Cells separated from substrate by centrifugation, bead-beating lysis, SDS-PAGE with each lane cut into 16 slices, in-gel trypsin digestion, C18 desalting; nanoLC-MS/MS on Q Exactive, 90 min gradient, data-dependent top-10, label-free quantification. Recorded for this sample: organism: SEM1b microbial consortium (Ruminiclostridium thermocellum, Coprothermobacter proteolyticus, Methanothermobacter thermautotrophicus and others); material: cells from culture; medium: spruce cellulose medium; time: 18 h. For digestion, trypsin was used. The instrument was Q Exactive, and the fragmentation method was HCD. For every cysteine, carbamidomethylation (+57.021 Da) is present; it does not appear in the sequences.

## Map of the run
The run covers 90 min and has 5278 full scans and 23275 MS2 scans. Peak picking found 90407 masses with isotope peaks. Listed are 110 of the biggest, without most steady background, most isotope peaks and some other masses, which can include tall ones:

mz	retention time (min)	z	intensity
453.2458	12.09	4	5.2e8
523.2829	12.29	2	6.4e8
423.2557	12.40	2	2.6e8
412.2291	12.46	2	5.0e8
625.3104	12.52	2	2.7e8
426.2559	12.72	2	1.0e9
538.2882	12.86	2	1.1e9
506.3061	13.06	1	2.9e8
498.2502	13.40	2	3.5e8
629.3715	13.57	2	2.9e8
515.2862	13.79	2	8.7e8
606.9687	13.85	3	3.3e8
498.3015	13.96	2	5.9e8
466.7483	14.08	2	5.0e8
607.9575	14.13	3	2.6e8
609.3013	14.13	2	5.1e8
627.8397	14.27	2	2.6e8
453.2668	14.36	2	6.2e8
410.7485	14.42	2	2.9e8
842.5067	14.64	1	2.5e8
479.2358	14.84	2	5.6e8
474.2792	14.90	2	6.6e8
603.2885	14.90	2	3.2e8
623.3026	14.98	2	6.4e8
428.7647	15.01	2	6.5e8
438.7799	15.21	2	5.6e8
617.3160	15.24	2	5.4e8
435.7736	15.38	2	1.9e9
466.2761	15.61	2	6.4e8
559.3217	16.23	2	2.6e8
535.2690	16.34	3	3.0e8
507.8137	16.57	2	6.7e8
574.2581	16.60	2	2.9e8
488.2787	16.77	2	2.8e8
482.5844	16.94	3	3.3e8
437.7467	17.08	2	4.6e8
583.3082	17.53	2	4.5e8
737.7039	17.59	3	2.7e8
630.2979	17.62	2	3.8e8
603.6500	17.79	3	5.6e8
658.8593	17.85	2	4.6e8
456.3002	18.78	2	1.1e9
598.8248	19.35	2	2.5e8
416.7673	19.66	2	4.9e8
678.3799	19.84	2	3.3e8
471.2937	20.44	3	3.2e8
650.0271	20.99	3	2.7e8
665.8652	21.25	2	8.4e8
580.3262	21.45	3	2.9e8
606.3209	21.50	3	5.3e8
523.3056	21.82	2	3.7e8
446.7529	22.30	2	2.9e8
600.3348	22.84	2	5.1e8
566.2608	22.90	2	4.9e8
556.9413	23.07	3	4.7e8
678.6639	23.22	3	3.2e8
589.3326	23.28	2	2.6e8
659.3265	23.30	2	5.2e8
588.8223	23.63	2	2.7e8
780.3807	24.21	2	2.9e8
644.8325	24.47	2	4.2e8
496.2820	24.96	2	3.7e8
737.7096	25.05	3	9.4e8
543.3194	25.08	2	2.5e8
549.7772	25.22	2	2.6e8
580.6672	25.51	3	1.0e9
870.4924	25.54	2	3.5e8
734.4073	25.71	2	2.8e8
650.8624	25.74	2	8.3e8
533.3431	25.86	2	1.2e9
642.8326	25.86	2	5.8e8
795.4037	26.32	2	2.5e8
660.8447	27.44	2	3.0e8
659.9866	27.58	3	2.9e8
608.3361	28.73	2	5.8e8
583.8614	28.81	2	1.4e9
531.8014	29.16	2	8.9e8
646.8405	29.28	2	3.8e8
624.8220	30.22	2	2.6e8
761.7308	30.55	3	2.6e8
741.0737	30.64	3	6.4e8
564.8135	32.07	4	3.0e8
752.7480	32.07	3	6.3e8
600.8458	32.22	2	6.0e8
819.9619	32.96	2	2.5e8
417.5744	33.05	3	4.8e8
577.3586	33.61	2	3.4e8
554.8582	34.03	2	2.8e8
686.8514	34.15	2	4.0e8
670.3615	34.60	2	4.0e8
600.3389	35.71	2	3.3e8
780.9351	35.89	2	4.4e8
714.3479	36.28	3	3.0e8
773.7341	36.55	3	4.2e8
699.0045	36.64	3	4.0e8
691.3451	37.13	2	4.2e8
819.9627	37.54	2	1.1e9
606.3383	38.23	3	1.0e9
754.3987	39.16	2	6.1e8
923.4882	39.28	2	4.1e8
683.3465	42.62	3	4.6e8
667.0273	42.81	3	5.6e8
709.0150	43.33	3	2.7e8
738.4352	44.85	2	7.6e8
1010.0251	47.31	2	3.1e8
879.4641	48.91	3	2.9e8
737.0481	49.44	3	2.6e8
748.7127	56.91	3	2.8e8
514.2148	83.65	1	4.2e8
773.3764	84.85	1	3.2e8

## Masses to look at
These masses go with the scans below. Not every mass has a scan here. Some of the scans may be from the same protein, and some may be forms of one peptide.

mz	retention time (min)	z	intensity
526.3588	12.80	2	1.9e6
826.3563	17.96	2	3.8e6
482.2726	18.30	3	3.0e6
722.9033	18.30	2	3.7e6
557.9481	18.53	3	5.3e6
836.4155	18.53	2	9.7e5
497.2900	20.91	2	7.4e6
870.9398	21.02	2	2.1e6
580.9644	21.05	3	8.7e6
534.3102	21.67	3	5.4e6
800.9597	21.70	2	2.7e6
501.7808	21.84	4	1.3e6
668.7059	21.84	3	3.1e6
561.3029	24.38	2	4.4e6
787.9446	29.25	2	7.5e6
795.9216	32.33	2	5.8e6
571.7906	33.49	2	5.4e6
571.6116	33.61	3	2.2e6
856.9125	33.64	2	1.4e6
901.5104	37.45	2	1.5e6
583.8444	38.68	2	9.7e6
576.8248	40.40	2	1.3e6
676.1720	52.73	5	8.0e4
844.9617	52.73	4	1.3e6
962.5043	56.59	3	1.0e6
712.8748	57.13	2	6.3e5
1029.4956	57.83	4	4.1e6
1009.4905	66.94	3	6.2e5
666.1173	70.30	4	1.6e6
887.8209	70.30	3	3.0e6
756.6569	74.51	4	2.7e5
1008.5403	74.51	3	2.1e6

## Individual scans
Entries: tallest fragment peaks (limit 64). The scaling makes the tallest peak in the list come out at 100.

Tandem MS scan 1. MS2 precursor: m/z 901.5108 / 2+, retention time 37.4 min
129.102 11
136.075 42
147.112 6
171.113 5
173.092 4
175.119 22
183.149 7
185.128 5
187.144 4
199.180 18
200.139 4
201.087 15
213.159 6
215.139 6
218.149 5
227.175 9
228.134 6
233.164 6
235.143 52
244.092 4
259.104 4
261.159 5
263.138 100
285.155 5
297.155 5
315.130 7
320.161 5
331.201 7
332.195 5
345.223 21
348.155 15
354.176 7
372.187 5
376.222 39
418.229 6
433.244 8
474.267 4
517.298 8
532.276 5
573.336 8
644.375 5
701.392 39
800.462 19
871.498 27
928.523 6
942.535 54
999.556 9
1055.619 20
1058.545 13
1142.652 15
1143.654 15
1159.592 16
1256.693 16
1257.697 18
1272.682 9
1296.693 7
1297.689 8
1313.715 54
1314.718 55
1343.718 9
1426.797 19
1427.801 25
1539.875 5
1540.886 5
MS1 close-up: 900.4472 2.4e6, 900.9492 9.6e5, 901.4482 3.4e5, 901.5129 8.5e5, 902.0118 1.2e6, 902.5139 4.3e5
Fragment matches: 263.138: b2, 1314.718: y14 M+1, 942.535: y10, 1313.715: y14, 235.143: a2, 136.075: Y immonium, 376.222: b3, 701.392: y7, 871.498: y9, 1427.801: y15 M+1, 175.119: y1, 345.223: y3, 1055.619: y11, 1426.797: y15, 800.462: y8, 1257.697: y13 M+1, 199.180: internal-II-CO, 1256.693: y13, 1143.654: y12 M+1, 1142.652: y12, 227.175: internal-II, 1297.689: y14-NH3 M+1, 573.336: y5, 1296.693: y14-NH3, 228.134: internal-AVG, 213.159: internal-VI, 1540.886: y16 M+1, 185.128: internal-IA, 285.155: internal-IGN, 644.375: y6, 171.113: internal-IG, 1539.875: y16, 372.187: internal-IGNS, 474.267: y4, 259.104: internal-GNS
Rank 1: YVIIGNSIAAVGAVEGIR
Confidence in the match: secure, 99%
Source protein: FAD-dependent pyridine nucleotide-disulfide oxidoreductase (Cthe_0200, A3DBW2, Acetivibrio thermocellus)

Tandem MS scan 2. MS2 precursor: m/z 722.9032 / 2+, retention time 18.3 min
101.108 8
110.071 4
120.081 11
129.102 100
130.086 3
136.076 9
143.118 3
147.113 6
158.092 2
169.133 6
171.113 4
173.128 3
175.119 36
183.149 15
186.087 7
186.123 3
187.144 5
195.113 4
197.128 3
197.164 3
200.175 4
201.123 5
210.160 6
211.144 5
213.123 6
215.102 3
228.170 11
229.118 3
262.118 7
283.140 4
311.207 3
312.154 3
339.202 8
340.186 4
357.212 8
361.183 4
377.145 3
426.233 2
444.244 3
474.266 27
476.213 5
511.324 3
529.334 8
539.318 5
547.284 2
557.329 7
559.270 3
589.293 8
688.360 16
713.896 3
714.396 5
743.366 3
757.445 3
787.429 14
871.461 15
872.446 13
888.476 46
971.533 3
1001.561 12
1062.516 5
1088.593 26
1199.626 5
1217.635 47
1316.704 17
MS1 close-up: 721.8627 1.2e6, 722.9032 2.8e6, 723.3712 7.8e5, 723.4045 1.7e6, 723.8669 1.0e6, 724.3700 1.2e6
Fragment matches: 1217.635: y11, 888.476: y8, 175.119: y1, 474.266: y4, 1088.593: y10, 1316.704: y12, 688.360: y6, 787.429: y7, 1001.561: y9, 228.170: b2, 529.334: a5, 357.212: b3, 589.293: y5, 101.108: a1, 339.202: b3-H2O, 557.329: b5, 210.160: b2-H2O, 1199.626: y11-H2O, 211.144: b2-NH3, 201.123: internal-SI, 539.318: b5-H2O, 714.396: parent-NH3 2+, 200.175: a2, 361.183: y3, 340.186: b3-NH3, 215.102: internal-VD, 229.118: internal-VE, 971.533: b9, 444.244: b4, 173.128: internal-SI-CO, 713.896: parent-H2O 2+, 757.445: b7, 426.233: b4-H2O, 158.092: y1-NH3
Rank 1: KVESITVVDLADR
Confidence in the match: secure, 99%
Source protein: FAD-dependent pyridine nucleotide-disulfide oxidoreductase (Cthe_0200, A3DBW2, Acetivibrio thermocellus)

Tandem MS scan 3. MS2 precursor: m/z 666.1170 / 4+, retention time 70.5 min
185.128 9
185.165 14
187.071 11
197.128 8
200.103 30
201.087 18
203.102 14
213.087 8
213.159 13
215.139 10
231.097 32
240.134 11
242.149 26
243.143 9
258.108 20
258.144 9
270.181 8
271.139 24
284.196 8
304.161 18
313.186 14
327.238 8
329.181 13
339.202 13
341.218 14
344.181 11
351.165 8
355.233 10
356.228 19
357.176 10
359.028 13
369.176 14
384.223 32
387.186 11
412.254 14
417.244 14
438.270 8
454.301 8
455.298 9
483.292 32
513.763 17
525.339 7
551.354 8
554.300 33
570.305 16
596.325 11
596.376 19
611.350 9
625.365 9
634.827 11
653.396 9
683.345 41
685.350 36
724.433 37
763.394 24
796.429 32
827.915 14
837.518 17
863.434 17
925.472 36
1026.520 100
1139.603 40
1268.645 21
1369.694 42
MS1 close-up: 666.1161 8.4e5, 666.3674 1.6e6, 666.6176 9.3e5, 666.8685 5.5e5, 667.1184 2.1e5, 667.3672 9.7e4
Fragment matches: 1026.520: y8, 1369.694: y11, 683.345: y5, 1139.603: y9, 724.433: b9, 685.350: y11 2+, 925.472: y7, 554.300: y4, 384.223: b5, 483.292: b6, 231.097: internal-TE, 796.429: y6, 200.103: b3, 242.149: internal-LAG, 271.139: b4, 763.394: y13 2+, 1268.645: y10, 258.108: internal-AEG, 356.228: a5, 596.376: b7, 201.087: internal-AE, 304.161: y2, 863.434: y15 2+, 513.763: y8 2+, 837.518: b10, 570.305: y9 2+, 313.186: internal-GAAL, 185.165: internal-LV-CO, 341.218: internal-VLAG, 203.102: internal-TE-CO, 417.244: y3, 827.915: y14 2+, 213.159: internal-LV, 387.186: internal-EGVT, 344.181: internal-TEI, 240.134: internal-GVT-H2O, 634.827: y10 2+, 187.071: internal-EG, 355.233: internal-AALV, 215.139: internal-IT, 357.176: internal-VAEG, 258.144: internal-GVT, 185.128: internal-AL, 455.298: a6, 243.143: a4, 284.196: internal-ALV, 197.128: internal-IT-H2O, 270.181: internal-GLV, 213.087: internal-TE-H2O
Rank 1: AGAALVLAGLVAEGVTEITEIEHIER
Confidence in the match: secure, 99%
Source protein: UDP-N-acetylglucosamine 1-carboxyvinyltransferase (murA, A3DIN6, Acetivibrio thermocellus)

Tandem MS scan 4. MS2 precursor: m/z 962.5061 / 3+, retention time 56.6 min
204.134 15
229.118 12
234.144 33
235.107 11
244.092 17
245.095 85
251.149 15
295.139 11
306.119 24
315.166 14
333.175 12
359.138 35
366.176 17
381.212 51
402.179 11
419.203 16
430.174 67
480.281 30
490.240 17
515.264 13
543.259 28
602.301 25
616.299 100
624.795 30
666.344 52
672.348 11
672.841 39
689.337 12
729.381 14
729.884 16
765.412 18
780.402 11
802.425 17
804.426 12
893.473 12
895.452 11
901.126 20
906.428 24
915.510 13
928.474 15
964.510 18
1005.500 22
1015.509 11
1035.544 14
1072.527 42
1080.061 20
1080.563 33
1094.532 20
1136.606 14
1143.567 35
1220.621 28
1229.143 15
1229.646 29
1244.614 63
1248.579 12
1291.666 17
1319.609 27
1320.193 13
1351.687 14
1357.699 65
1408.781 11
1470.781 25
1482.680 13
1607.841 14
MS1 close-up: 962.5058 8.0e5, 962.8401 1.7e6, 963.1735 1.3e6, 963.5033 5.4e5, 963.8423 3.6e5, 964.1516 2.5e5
Fragment matches: 430.174: internal-PM[Oxidation]NA, 1357.699: y13, 1244.614: y12, 666.344: y6, 381.212: y3, 1072.527: y10, 359.138: internal-PM[Oxidation]N, 1143.567: y11, 1080.563: y20 2+ M+1, 234.144: y2, 480.281: y4, 1229.646: y23 2+ M+1, 1220.621: y23-NH3 2+, 543.259: b5, 1470.781: y14, 1080.061: y20 2+, 901.126: y25 3+, 765.412: y7, 1229.143: y23 2+, 928.474: y8, 1607.841: y15, 1136.606: y21 2+, 515.264: a5, 804.426: y15 2+, 1015.509: y9
Rank 1: AIPM[Oxidation]NAISFFGLHIITAGSYVGEVFSK
Confidence in the match: secure, 99%
Source protein: FAD-dependent pyridine nucleotide-disulfide oxidoreductase (Cthe_0200, A3DBW2, Acetivibrio thermocellus)

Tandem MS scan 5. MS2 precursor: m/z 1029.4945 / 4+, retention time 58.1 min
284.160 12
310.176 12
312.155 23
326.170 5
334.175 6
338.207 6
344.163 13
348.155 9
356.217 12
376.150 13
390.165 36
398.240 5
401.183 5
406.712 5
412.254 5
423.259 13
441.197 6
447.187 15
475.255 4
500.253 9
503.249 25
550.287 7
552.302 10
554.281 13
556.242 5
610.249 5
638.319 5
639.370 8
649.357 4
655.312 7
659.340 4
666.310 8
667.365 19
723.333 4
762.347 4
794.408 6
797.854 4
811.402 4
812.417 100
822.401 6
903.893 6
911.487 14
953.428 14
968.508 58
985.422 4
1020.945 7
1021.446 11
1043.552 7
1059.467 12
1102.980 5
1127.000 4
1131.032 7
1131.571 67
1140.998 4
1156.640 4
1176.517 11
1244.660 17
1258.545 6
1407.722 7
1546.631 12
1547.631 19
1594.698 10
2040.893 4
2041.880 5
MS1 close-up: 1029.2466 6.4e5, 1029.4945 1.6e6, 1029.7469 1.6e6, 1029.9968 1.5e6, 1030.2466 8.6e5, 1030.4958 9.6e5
Fragment matches: -
Rank 1: unassigned

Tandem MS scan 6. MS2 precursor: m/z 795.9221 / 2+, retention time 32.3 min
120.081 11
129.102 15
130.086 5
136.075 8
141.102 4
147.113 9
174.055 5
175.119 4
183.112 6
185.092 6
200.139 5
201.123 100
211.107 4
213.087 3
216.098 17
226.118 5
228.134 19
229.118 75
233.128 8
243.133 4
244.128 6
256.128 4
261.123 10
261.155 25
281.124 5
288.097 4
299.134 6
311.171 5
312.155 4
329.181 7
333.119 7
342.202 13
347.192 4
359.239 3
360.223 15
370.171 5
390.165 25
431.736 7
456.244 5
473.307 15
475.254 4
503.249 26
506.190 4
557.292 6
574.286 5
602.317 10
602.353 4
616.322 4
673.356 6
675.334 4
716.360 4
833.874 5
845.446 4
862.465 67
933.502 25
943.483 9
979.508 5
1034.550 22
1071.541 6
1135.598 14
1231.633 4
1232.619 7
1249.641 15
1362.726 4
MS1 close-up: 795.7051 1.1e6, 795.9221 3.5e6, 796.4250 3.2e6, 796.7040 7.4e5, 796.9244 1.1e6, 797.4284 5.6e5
Fragment matches: 201.123: a2, 229.118: b2, 862.465: y7, 503.249: internal-PYEL, 933.502: y8, 261.155: y2, 390.165: internal-PYE, 1034.550: y9, 228.134: internal-LN, 216.098: internal-NT, 473.307: y4, 360.223: y3, 1249.641: y11, 129.102: y1-H2O, 1135.598: y10, 342.202: b3, 602.317: internal-PYELV, 261.123: internal-PY, 147.113: y1, 233.128: internal-PY-CO, 136.075: Y immonium, 329.181: internal-LNT, 1232.619: y11-NH3, 431.736: y7 2+, 673.356: y12-NH3 2+, 244.128: y2-NH3, 557.292: b5, 130.086: y1-NH3, 456.244: b4, 200.139: internal-LN-CO, 311.171: internal-LNT-H2O, 243.133: internal-EL, 602.353: y5, 1362.726: y12, 845.446: y7-NH3, 211.107: b2-H2O, 616.322: y11-H2O 2+, 716.360: internal-PYELVN
Rank 1: DILNTTAPYELVNK
Confidence in the match: secure, 99%
Source protein: UDP-N-acetylglucosamine 1-carboxyvinyltransferase (murA, A3DIN6, Acetivibrio thermocellus)

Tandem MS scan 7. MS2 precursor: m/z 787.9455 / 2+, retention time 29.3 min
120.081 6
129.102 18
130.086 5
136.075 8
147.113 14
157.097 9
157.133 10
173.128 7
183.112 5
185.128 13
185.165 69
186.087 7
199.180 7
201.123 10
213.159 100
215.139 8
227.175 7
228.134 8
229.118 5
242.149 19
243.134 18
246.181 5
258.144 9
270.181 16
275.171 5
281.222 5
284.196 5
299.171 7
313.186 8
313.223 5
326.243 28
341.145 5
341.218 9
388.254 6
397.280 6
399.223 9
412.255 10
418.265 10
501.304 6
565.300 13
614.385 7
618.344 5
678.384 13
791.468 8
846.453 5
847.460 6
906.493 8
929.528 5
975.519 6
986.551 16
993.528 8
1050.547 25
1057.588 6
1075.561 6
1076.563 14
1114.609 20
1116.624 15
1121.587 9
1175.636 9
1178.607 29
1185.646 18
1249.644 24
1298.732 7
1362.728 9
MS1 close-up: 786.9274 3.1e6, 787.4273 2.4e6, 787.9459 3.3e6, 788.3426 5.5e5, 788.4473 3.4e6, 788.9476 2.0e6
Fragment matches: -
Rank 1: none found

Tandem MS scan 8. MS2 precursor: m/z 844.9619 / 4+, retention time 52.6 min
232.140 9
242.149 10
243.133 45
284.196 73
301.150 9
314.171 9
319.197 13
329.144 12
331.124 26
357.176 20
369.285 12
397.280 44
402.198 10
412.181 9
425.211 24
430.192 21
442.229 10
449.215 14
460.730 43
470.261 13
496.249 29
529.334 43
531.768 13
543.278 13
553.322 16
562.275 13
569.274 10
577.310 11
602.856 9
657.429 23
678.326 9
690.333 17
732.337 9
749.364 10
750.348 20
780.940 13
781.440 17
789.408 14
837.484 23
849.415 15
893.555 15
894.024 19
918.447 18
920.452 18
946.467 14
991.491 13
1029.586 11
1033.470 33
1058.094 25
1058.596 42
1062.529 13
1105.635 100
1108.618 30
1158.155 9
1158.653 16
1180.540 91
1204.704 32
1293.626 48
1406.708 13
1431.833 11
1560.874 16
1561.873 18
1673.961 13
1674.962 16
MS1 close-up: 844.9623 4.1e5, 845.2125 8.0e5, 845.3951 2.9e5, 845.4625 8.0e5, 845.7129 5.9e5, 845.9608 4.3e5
Fragment matches: 1105.635: y10, 243.133: b2, 529.334: y5, 1058.596: y20 2+ M+1, 1204.704: y11, 1108.618: y21 2+, 331.124: internal-TGGD, 1058.094: y20 2+, 657.429: y6, 837.484: y15 2+, 357.176: internal-IEN, 750.348: b7, 894.024: y16 2+, 1561.873: y14 M+1, 920.452: b9, 781.440: y14 2+ M+1, 553.322: y10 2+, 1158.653: y22 2+ M+1, 1560.874: y14, 1674.962: y15 M+1, 893.555: y8, 849.415: b8, 449.215: internal-VPDH, 1673.961: y15, 1062.529: b11, 991.491: b10, 319.197: y3, 470.261: internal-IIEN, 780.940: y14 2+, 329.144: internal-GGDV, 1431.833: y13, 577.310: internal-PDHVK, 1029.586: y19 2+, 242.149: internal-VAA, 1158.155: y22 2+, 732.337: b7-H2O, 602.856: y11 2+, 314.171: b3
Rank 1: IEAGTFMVAAAVTGGDVIIENIVPDHVKPITAK
Confidence in the match: secure, 99%
Source protein: UDP-N-acetylglucosamine 1-carboxyvinyltransferase (murA, A3DIN6, Acetivibrio thermocellus)
Further peaks fit a co-eluting peptide: GILLIFDEVQCGLGR (2+, m/z 845.45): 232.140: y2, 284.196: b3, 397.280: b4, 562.275: y5, 690.333: y6, 789.408: y7, 918.447: y8, 1033.470: y9, 1180.540: y10, 1293.626: y11, 1406.708: y12

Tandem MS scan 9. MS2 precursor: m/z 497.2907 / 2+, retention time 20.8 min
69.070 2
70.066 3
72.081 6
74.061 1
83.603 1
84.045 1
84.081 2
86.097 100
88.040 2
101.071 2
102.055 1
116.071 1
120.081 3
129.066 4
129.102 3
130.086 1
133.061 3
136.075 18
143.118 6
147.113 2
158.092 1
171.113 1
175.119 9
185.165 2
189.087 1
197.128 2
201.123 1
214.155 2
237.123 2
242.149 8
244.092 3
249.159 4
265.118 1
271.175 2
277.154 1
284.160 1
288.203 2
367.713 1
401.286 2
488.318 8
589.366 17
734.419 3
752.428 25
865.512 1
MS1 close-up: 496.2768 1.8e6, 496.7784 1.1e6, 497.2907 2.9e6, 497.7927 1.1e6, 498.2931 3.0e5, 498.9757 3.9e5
Fragment matches: 86.097: L/I immonium, 752.428: y6, 136.075: Y immonium, 589.366: y5, 175.119: y1, 242.149: b3, 488.318: y4, 143.118: internal-GI-CO, 249.159: internal-IY-CO, 129.066: b2, 734.419: y6-H2O, 271.175: y2-NH3, 401.286: y3, 214.155: a3, 288.203: y2, 101.071: a2, 237.123: internal-YT-CO, 171.113: internal-GI, 265.118: internal-YT, 277.154: internal-IY, 74.061: T immonium, 865.512: y7, 189.087: internal-TS, 201.123: internal-SL, 367.713: y6-H2O 2+, 158.092: y1-NH3
Rank 1: AGIYTSLIR
Confidence in the match: secure, 99%
Source protein: FAD-dependent pyridine nucleotide-disulfide oxidoreductase (Cthe_0200, A3DBW2, Acetivibrio thermocellus)

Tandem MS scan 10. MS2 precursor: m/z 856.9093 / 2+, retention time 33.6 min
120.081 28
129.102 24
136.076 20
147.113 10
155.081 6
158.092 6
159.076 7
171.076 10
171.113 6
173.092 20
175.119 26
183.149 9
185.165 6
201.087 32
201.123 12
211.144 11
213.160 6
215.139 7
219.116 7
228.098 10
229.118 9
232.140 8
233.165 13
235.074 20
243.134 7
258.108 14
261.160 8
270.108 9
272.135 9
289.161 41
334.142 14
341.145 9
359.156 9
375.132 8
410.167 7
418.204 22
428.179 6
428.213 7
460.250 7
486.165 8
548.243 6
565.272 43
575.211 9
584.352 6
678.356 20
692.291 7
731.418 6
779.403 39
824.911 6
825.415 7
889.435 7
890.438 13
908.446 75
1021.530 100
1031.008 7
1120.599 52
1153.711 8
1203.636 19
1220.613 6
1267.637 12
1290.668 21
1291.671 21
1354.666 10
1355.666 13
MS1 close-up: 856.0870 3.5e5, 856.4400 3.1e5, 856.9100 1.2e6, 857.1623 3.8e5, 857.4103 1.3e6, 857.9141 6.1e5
Fragment matches: 1021.530: y8, 908.446: y7, 1120.599: y9, 565.272: y4, 289.161: y2, 779.403: y6, 201.087: b2, 120.081: F immonium, 175.119: y1, 418.204: y3, 1291.671: y11-CH4SO M+1, 1290.668: y11-CH4SO, 235.074: internal-SM[Oxidation], 173.092: a2, 678.356: y5, 1203.636: y10-CH4SO, 334.142: internal-SM[Oxidation]V, 258.108: b3, 890.438: y7-H2O, 1355.666: y11 M+1, 233.165: internal-IF-CO, 1267.637: y10, 1354.666: y11, 575.211: b6-H2O, 341.145: b4-H2O, 359.156: b4, 272.135: y2-NH3, 261.160: internal-IF, 825.415: parent-CH4SO 2+ M+1, 159.076: internal-GT, 215.139: internal-TI, 243.134: internal-IE, 692.291: b7, 185.165: internal-VI-CO, 824.911: parent-CH4SO 2+, 158.092: y1-NH3, 548.243: y4-NH3, 428.179: b5-H2O, 213.160: internal-VI
Rank 1: AEGTSM[Oxidation]VIETIFENR
Confidence in the match: secure, 99%
Source protein: UDP-N-acetylglucosamine 1-carboxyvinyltransferase (murA, A3DIN6, Acetivibrio thermocellus)

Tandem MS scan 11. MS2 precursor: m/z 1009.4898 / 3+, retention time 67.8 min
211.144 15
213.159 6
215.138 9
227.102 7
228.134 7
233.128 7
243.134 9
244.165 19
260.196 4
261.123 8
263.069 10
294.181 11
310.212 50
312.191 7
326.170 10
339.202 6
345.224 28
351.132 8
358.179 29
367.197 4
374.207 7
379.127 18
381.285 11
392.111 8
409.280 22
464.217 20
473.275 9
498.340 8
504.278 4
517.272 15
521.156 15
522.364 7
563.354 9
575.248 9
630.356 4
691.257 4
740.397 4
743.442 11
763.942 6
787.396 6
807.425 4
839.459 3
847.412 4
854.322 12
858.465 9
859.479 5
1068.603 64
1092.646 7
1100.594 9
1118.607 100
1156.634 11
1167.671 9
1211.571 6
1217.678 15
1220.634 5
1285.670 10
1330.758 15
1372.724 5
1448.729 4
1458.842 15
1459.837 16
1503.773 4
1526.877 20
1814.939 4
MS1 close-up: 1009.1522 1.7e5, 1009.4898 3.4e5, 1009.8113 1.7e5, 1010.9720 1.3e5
Fragment matches: -
Rank 1: unassigned

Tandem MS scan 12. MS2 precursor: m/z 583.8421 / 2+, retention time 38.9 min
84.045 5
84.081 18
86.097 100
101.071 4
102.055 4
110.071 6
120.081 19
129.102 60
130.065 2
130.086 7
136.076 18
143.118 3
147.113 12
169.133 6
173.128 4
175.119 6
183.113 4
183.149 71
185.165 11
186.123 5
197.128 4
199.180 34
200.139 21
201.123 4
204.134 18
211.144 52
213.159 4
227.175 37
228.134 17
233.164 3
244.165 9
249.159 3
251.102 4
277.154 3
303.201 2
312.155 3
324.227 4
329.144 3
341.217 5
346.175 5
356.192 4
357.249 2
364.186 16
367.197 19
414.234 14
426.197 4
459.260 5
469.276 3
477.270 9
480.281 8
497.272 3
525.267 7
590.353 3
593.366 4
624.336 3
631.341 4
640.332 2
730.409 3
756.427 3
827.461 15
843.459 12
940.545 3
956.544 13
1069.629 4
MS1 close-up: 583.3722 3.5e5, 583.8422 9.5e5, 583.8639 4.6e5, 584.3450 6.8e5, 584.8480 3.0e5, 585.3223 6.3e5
Fragment matches: 86.097: L/I immonium, 183.149: a2, 129.102: y1-H2O, 211.144: b2, 227.175: internal-LI, 199.180: internal-LI-CO, 367.197: y3, 204.134: y2, 84.081: K-NH3 immonium, 136.076: Y immonium, 364.186: internal-ISY, 956.544: y8, 147.113: y1, 843.459: y7, 477.270: internal-LISY, 480.281: y4, 130.086: y1-NH3, 186.123: y2-H2O, 346.175: internal-ISY-H2O, 201.123: internal-IS, 251.102: internal-SY, 173.128: internal-IS-CO, 1069.629: y9, 324.227: b3, 183.113: internal-IS-H2O, 593.366: y5, 277.154: internal-YL, 756.427: y6, 249.159: internal-YL-CO
Rank 1: PLISYLLYGK
Confidence in the match: secure, 99%
Source protein: FAD-dependent pyridine nucleotide-disulfide oxidoreductase (Cthe_0200, A3DBW2, Acetivibrio thermocellus)

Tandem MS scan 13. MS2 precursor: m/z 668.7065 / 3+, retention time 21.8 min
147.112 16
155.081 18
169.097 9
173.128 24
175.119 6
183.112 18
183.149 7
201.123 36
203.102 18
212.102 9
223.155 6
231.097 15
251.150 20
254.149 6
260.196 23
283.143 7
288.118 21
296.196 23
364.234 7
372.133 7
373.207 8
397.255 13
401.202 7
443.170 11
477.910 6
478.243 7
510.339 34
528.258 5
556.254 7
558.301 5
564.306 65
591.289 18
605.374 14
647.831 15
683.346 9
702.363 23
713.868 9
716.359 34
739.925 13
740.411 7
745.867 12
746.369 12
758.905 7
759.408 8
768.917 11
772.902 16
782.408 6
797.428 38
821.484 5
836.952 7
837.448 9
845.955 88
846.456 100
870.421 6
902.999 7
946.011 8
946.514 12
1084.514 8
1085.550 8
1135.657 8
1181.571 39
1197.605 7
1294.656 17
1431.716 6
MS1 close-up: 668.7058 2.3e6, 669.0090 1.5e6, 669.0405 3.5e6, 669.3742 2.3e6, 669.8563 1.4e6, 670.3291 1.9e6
Fragment matches: 846.456: y16 2+ M+1, 845.955: y16 2+, 564.306: y16 3+, 797.428: y15 2+, 201.123: b2, 510.339: y4, 173.128: a2, 296.196: b3-H2O, 260.196: y2, 183.112: b2-H2O, 147.112: y1, 397.255: y3, 946.514: y18 2+ M+1, 443.170: internal-PGGCA, 768.917: y14 2+, 837.448: y16-NH3 2+, 212.102: internal-PGG, 946.011: y18 2+, 1135.657: y10, 740.411: y13 2+, 372.133: internal-PGGC, 836.952: y16-H2O 2+, 364.234: internal-LHL, 556.254: internal-PGGCAI, 821.484: y7
Rank 1: ISLPGGCAIGTRPVDLHLK
Confidence in the match: secure, 99%
Source protein: UDP-N-acetylglucosamine 1-carboxyvinyltransferase (murA, A3DIN6, Acetivibrio thermocellus)

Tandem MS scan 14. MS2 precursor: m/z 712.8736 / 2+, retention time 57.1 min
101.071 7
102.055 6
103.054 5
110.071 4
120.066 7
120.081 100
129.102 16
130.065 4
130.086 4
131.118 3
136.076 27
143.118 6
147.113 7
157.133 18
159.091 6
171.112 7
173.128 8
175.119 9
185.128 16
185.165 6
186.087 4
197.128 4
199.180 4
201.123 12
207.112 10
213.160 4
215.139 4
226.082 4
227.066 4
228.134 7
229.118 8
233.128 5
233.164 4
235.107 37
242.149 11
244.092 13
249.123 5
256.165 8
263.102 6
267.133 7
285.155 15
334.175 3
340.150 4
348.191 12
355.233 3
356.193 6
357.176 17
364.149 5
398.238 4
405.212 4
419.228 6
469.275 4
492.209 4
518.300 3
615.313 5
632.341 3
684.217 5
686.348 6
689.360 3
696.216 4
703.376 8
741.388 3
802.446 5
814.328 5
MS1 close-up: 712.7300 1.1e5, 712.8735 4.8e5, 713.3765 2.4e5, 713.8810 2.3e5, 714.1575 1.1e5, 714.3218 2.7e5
Fragment matches: 120.081: F immonium, 235.107: b2, 136.076: Y immonium, 157.133: internal-AL-CO, 357.176: internal-LQD, 185.128: internal-AL, 285.155: internal-AVN, 244.092: internal-QD, 348.191: b3, 242.149: internal-LQ, 207.112: a2, 256.165: internal-ALA, 703.376: b7, 101.071: Q immonium, 120.066: y1, 267.133: y2, 171.112: internal-AV, 143.118: internal-AV-CO, 419.228: b4, 356.193: internal-AVNA, 686.348: b7-NH3, 102.055: y1-H2O, 185.165: internal-VL-CO, 263.102: internal-DF, 364.149: y3-H2O, 249.123: y2-H2O, 615.313: b6-NH3, 802.446: b8, 398.238: internal-LAVN, 213.160: internal-VL, 186.087: internal-NA, 492.209: y4-H2O, 632.341: b6, 518.300: b5, 355.233: internal-ALAV
Rank 1: YALAVNAVLQDFT
Confidence in the match: secure, 99%
Source protein: Heme biosynthesis (NirJ-2) family protein (COPRO5265_1094, B5Y9F8, Coprothermobacter proteolyticus)

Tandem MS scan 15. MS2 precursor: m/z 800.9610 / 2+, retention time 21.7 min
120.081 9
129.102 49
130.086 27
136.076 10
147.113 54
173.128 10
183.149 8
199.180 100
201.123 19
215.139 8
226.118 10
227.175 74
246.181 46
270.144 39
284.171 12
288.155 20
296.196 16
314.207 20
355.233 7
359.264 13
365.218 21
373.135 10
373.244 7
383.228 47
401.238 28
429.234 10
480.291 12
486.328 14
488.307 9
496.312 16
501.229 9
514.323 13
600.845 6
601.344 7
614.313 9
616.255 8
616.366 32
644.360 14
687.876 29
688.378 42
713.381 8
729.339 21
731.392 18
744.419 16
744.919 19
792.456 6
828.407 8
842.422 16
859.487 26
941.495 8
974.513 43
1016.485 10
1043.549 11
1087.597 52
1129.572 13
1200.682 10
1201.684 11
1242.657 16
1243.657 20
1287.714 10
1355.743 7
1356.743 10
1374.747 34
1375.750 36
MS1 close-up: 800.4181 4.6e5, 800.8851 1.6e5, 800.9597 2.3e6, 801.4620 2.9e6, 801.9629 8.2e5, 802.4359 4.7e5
Fragment matches: 199.180: a2, 227.175: b2, 147.113: y1, 1087.597: y10, 129.102: y1-H2O, 383.228: b4-H2O, 246.181: y2, 974.513: y9, 688.378: y13 2+ M+1, 270.144: internal-LSS-H2O, 1375.750: y13 M+1, 1374.747: y13, 616.366: y6, 687.876: y13 2+, 401.238: b4, 130.086: y1-NH3, 859.487: y8, 314.207: b3, 288.155: internal-LSS, 1243.657: b12 M+1, 744.919: y14 2+ M+1, 201.123: internal-LS, 731.392: y7, 1242.657: b12, 496.312: b5-H2O, 744.419: y14 2+, 296.196: b3-H2O, 644.360: y12 2+, 486.328: a5, 359.264: y3, 514.323: b5, 1201.684: y11 M+1, 373.135: internal-DGAE, 173.128: internal-LS-CO, 1200.682: y11, 429.234: internal-SILD, 1356.743: y13-H2O, 1287.714: y12, 488.307: y4, 713.381: y7-H2O, 373.244: a4, 601.344: y11 2+ M+1, 1355.743: b13, 600.845: y11 2+
Rank 1: ILSSILDKDGAEIVK
Confidence in the match: secure, 99%
Source protein: FAD-dependent pyridine nucleotide-disulfide oxidoreductase (Cthe_0200, A3DBW2, Acetivibrio thermocellus)

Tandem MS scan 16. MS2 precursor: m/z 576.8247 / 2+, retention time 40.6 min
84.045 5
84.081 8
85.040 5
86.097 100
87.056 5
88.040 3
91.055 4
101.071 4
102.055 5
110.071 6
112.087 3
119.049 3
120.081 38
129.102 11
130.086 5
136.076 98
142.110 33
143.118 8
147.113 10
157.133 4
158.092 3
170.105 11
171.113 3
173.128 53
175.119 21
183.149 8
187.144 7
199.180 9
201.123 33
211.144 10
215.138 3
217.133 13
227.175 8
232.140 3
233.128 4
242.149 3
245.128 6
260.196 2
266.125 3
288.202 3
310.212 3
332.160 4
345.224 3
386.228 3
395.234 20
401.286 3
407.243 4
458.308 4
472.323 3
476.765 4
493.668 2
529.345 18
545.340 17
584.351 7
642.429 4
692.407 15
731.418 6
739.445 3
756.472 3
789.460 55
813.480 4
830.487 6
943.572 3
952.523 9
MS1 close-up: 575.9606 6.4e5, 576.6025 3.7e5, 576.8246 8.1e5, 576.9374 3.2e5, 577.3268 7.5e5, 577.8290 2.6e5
Fragment matches: 86.097: L/I immonium, 136.076: Y immonium, 789.460: y7, 173.128: a2, 120.081: F immonium, 201.123: b2, 175.119: y1, 395.234: y7 2+, 545.340: y5, 692.407: y6, 217.133: internal-PF-CO, 952.523: y8, 199.180: internal-LL-CO, 227.175: internal-LL, 143.118: internal-LG-CO, 245.128: internal-PF, 458.308: y4, 476.765: y8 2+, 332.160: internal-PFS, 232.140: y2, 158.092: y1-NH3, 345.224: y3, 386.228: y7-H2O 2+, 112.087: R-NH3 immonium, 171.113: internal-LG
Rank 1: SLYPFSLLGR
Confidence in the match: secure, 99%
Source protein: Heme biosynthesis (NirJ-2) family protein (COPRO5265_1094, B5Y9F8, Coprothermobacter proteolyticus)

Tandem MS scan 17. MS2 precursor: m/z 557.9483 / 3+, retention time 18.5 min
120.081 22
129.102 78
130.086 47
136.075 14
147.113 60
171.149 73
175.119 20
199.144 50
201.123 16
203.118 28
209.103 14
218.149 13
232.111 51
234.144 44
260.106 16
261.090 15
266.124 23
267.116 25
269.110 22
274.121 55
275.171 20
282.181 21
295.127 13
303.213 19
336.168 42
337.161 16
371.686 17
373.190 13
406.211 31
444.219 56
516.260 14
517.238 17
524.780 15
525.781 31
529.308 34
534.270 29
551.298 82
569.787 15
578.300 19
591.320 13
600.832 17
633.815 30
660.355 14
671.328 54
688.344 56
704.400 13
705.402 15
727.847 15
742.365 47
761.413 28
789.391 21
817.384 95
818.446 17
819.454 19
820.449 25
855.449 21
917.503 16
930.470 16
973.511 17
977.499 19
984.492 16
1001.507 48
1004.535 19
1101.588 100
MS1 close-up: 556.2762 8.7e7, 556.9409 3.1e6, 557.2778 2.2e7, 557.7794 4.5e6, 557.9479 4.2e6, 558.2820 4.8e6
Fragment matches: 817.384: b8, 688.344: b7, 232.111: a2, 1001.507: b10, 633.815: y12-H2O 2+, 120.081: F immonium, 855.449: y7, 789.391: a8, 175.119: y1, 973.511: a10, 260.106: b2, 984.492: y8, 136.075: Y immonium
Rank 1: VCKATGAEAIDFAYR
Confidence in the match: probable, 85%
Alternative assignments: another sequence or form, outside chance, 15%
Source protein: Formate dehydrogenase subunit alpha (fdhF, A0A7J4MXF0, Methanothermobacter thermautotrophicus)

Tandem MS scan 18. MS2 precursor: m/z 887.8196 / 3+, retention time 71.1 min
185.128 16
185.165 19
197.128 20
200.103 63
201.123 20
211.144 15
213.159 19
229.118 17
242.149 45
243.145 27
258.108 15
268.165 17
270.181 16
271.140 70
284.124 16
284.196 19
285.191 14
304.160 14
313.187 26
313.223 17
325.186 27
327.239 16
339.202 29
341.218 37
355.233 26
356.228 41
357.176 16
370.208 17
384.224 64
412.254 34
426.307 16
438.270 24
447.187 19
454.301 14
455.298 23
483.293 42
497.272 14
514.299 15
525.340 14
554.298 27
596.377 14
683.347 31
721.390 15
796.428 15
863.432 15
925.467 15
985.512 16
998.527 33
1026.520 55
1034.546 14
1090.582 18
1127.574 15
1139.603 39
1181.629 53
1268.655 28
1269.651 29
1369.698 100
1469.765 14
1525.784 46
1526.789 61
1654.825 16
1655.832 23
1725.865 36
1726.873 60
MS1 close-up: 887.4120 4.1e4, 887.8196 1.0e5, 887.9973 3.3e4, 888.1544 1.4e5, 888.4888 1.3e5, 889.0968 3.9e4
Same neutral mass as scan 3, at another charge. Shared peaks include that scan's y5, y6, y7, y8, y9, y10, y11 and y15 2+.
Fragment matches: 1369.698: y11, 271.140: b4, 384.224: b5, 200.103: b3, 1526.789: y13 M+1, 1726.873: y15 M+1, 1026.520: y8, 1525.784: y13, 242.149: internal-LAG, 483.293: b6, 356.228: a5, 1139.603: y9, 341.218: internal-VLAG, 1725.865: y15, 683.347: y5, 1269.651: y10 M+1, 1268.655: y10, 243.145: a4, 554.298: y4, 313.187: internal-GAAL, 355.233: internal-AALV, 1655.832: y14 M+1, 455.298: a6, 284.196: internal-ALV, 1654.825: y14, 357.176: internal-VAEG, 270.181: internal-GLV, 925.467: y7, 258.108: internal-AEG, 863.432: y15 2+, 796.428: y6, 596.377: b7, 304.160: y2
Rank 1: AGAALVLAGLVAEGVTEITEIEHIER
Confidence in the match: secure, 99%
Source protein: UDP-N-acetylglucosamine 1-carboxyvinyltransferase (murA, A3DIN6, Acetivibrio thermocellus)

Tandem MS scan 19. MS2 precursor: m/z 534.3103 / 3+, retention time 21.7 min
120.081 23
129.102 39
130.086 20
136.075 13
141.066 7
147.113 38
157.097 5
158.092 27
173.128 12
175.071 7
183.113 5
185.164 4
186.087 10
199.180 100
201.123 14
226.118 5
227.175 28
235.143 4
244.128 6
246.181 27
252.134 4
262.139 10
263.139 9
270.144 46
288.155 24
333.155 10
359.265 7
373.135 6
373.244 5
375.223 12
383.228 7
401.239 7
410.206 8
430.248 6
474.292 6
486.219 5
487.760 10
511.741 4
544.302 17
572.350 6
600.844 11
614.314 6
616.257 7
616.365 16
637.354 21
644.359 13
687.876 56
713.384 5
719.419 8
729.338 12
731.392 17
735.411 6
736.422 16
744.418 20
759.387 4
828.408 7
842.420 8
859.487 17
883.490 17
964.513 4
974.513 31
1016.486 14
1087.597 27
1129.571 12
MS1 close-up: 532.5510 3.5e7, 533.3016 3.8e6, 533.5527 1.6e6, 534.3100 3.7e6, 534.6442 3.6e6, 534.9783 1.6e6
Same neutral mass as scan 15, in a different charge state and at about the same time. Recurring here: scan 15's y7, y8, y9, y10, y11 2+, y12 2+, y13 2+ and y14 2+.
Fragment matches: 199.180: a2, 687.876: y13 2+, 270.144: internal-LSS-H2O, 129.102: y1-H2O, 147.113: y1, 974.513: y9, 227.175: b2, 1087.597: y10, 246.181: y2, 288.155: internal-LSS, 744.418: y14 2+, 130.086: y1-NH3, 544.302: y10 2+, 731.392: y7, 859.487: y8, 616.365: y6, 201.123: internal-LS, 644.359: y12 2+, 173.128: internal-LS-CO, 600.844: y11 2+, 487.760: y9 2+, 359.265: y3, 383.228: b4-H2O, 401.239: b4, 175.071: internal-SS, 430.248: y8 2+, 373.135: internal-DGAE, 735.411: y14-H2O 2+, 244.128: internal-DK, 713.384: y7-H2O, 373.244: a4, 183.113: internal-LS-H2O
Rank 1: ILSSILDKDGAEIVK
Confidence in the match: secure, 99%
Source protein: FAD-dependent pyridine nucleotide-disulfide oxidoreductase (Cthe_0200, A3DBW2, Acetivibrio thermocellus)

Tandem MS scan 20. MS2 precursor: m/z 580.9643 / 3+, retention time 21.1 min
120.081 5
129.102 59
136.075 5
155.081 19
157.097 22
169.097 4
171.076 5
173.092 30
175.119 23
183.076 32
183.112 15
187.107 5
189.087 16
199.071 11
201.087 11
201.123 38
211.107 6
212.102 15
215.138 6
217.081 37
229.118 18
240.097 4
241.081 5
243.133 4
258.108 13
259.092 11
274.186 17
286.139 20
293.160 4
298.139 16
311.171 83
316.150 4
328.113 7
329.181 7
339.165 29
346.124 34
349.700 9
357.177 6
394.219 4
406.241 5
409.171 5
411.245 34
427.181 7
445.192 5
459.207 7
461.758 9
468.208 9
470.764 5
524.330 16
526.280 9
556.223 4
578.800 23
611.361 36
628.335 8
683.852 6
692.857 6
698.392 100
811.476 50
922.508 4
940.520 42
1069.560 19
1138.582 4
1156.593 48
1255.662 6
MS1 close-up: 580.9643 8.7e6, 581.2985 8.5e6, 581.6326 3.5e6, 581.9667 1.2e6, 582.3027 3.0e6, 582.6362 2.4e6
Fragment matches: 698.392: y6, 129.102: internal-GV-CO, 811.476: y7, 1156.593: y10, 940.520: y8, 201.123: internal-LS, 217.081: internal-SE, 611.361: y5, 411.245: y3, 346.124: internal-SEE, 183.076: b2-H2O, 173.092: a2, 339.165: b4-H2O, 175.119: y1, 578.800: y10 2+, 157.097: internal-GV, 286.139: internal-GVE, 1069.560: y9, 229.118: internal-VE, 274.186: y2, 298.139: internal-EVS-H2O, 524.330: y4, 189.087: internal-SE-CO, 183.112: internal-LS-H2O, 258.108: b3, 259.092: internal-EE, 201.087: b2, 199.071: internal-SE-H2O, 468.208: b5-H2O, 526.280: y9-H2O 2+, 349.700: y6 2+, 461.758: y8-H2O 2+, 628.335: y11 2+, 329.181: a4, 328.113: internal-SEE-H2O, 459.207: internal-SEEL, 683.852: y12-H2O 2+, 215.138: internal-EL-CO, 692.857: y12 2+, 357.177: b4, 1255.662: y11, 211.107: internal-VE-H2O, 470.764: y8 2+, 445.192: internal-EVSE, 187.107: internal-VS, 241.081: internal-EE-H2O, 406.241: y7 2+, 316.150: internal-EVS, 1138.582: y10-H2O, 922.508: y8-H2O, 169.097: internal-VS-H2O, 243.133: internal-EL, 240.097: b3-H2O, 394.219: y3-NH3
Rank 1: EAGVEVSEELSSIHVR
Confidence in the match: secure, 99%
Source protein: UDP-N-acetylglucosamine 1-carboxyvinyltransferase (murA, A3DIN6, Acetivibrio thermocellus)

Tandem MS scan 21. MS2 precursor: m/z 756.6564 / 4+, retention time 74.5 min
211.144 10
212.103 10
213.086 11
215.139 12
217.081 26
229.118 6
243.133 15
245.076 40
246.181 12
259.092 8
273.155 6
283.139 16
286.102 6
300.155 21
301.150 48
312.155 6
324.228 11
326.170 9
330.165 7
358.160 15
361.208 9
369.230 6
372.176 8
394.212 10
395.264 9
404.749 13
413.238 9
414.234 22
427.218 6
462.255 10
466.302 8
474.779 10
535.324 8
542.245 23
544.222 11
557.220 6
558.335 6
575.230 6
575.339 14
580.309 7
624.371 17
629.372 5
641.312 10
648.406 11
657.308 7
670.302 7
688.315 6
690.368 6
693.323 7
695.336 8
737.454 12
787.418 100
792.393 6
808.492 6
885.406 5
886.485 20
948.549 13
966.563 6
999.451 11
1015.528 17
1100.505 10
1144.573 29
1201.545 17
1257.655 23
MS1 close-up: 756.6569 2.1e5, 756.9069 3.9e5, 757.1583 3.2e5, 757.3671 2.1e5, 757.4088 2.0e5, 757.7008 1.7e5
Fragment matches: 787.418: y7, 301.150: b3, 1144.573: y10, 217.081: internal-SE, 542.245: internal-PDLTD, 1257.655: y11, 414.234: b4, 886.485: y8, 624.371: b6, 1015.528: y9, 283.139: b3-H2O, 243.133: internal-IE, 358.160: internal-EEV, 575.339: y5, 948.549: b10-H2O, 215.139: internal-LT, 246.181: y2, 737.454: b7, 213.086: internal-PD, 324.228: internal-LPI, 641.312: internal-PDLTDV, 462.255: y4, 211.144: internal-LP, 394.212: y7 2+, 395.264: internal-PIIA, 326.170: internal-EVP, 361.208: y3, 372.176: internal-IEE, 466.302: internal-PIIAA, 259.092: internal-EE, 330.165: internal-DLT, 273.155: a3, 312.155: internal-VPD, 966.563: b10, 229.118: internal-EV, 427.218: internal-PDLT, 690.368: y6, 808.492: b8
Rank 1: NSVLPIIAASILGDSESVIEEVPDLTDVK
Confidence in the match: secure, 99%
Source protein: UDP-N-acetylglucosamine 1-carboxyvinyltransferase (murA, A3DIN6, Acetivibrio thermocellus)

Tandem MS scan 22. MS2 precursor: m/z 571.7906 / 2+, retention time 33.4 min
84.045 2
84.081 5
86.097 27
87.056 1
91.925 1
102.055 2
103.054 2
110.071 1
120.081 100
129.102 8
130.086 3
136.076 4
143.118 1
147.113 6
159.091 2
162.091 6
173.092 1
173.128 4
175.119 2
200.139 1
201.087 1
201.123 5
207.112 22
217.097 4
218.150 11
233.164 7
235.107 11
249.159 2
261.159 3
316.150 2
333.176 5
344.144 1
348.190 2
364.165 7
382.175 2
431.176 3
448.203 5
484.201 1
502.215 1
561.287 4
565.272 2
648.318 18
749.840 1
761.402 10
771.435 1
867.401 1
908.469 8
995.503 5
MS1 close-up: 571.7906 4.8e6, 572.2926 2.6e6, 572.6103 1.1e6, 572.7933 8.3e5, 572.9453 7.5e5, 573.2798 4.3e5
Fragment matches: 120.081: F immonium, 86.097: L/I immonium, 207.112: a2, 648.318: y6, 218.150: y2, 235.107: b2, 761.402: y7, 129.102: y1-H2O, 908.469: y8, 364.165: b3-H2O, 233.164: internal-FL-CO, 147.113: y1, 448.203: y4, 333.176: y3, 84.081: K-NH3 immonium, 995.503: y9, 201.123: y2-NH3, 217.097: b2-H2O, 561.287: y5, 130.086: y1-NH3, 261.159: internal-FL, 431.176: y4-NH3, 348.190: internal-SFL, 316.150: y3-NH3, 382.175: b3, 344.144: internal-LDD, 200.139: y2-H2O
Rank 1: FSFLSLDDAK
Confidence in the match: secure, 99%
Source protein: FAD-dependent pyridine nucleotide-disulfide oxidoreductase (Cthe_0200, A3DBW2, Acetivibrio thermocellus)

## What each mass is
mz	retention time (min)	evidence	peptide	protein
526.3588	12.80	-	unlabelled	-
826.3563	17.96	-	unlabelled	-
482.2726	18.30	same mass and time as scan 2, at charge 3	KVESITVVDLADR	FAD-dependent pyridine nucleotide-disulfide oxidoreductase (A3DBW2)
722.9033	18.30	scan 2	KVESITVVDLADR	FAD-dependent pyridine nucleotide-disulfide oxidoreductase (A3DBW2)
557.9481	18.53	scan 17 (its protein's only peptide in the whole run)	VCKATGAEAIDFAYR	fdhF (rests on one peptide)
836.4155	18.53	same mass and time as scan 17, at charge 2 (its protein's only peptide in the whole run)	VCKATGAEAIDFAYR	fdhF (rests on one peptide)
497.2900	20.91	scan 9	AGIYTSLIR	FAD-dependent pyridine nucleotide-disulfide oxidoreductase (A3DBW2)
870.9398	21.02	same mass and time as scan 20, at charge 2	EAGVEVSEELSSIHVR	murA
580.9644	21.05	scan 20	EAGVEVSEELSSIHVR	murA
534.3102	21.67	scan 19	ILSSILDKDGAEIVK	FAD-dependent pyridine nucleotide-disulfide oxidoreductase (A3DBW2)
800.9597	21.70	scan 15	ILSSILDKDGAEIVK	FAD-dependent pyridine nucleotide-disulfide oxidoreductase (A3DBW2)
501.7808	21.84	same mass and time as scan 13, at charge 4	ISLPGGCAIGTRPVDLHLK	murA
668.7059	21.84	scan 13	ISLPGGCAIGTRPVDLHLK	murA
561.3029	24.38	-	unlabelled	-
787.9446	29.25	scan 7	unlabelled	-
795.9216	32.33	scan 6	DILNTTAPYELVNK	murA
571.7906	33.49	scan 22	FSFLSLDDAK	FAD-dependent pyridine nucleotide-disulfide oxidoreductase (A3DBW2)
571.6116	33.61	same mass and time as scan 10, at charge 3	AEGTSM[Oxidation]VIETIFENR	murA
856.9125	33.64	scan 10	AEGTSM[Oxidation]VIETIFENR	murA
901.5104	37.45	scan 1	YVIIGNSIAAVGAVEGIR	FAD-dependent pyridine nucleotide-disulfide oxidoreductase (A3DBW2)
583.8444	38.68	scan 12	PLISYLLYGK	FAD-dependent pyridine nucleotide-disulfide oxidoreductase (A3DBW2)
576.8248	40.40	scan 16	SLYPFSLLGR	Heme biosynthesis (NirJ-2) family protein (B5Y9F8)
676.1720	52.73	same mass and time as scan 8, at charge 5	IEAGTFMVAAAVTGGDVIIENIVPDHVKPITAK	murA
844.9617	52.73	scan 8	IEAGTFMVAAAVTGGDVIIENIVPDHVKPITAK	murA
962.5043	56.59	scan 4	AIPM[Oxidation]NAISFFGLHIITAGSYVGEVFSK	FAD-dependent pyridine nucleotide-disulfide oxidoreductase (A3DBW2)
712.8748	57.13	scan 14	YALAVNAVLQDFT	Heme biosynthesis (NirJ-2) family protein (B5Y9F8)
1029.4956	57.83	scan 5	unlabelled	-
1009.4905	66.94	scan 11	unlabelled	-
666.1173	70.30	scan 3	AGAALVLAGLVAEGVTEITEIEHIER	murA
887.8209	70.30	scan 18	AGAALVLAGLVAEGVTEITEIEHIER	murA
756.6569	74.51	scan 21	NSVLPIIAASILGDSESVIEEVPDLTDVK	murA
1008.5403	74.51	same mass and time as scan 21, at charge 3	NSVLPIIAASILGDSESVIEEVPDLTDVK	murA

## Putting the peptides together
- Scans 1, 2, 4, 9, 12, 15, 19 and 22: 7 peptides of FAD-dependent pyridine nucleotide-disulfide oxidoreductase (Cthe_0200, A3DBW2, Acetivibrio thermocellus). These scans cover residues 3-20, 42-51, 124-133, 164-191, 313-339 and 367-375 of its 411 residues.
- Scans 3, 6, 8, 10, 13, 18, 20 and 21: 7 peptides of UDP-N-acetylglucosamine 1-carboxyvinyltransferase (murA, A3DIN6, Acetivibrio thermocellus). These scans cover residues 23-51, 79-92, 112-130, 236-268, 271-286, 319-333 and 374-399 of its 422 residues.
- Scans 14 and 16: 2 peptides of Heme biosynthesis (NirJ-2) family protein (COPRO5265_1094, B5Y9F8, Coprothermobacter proteolyticus). These scans cover residues 2-11 and 411-423 of its 423 residues.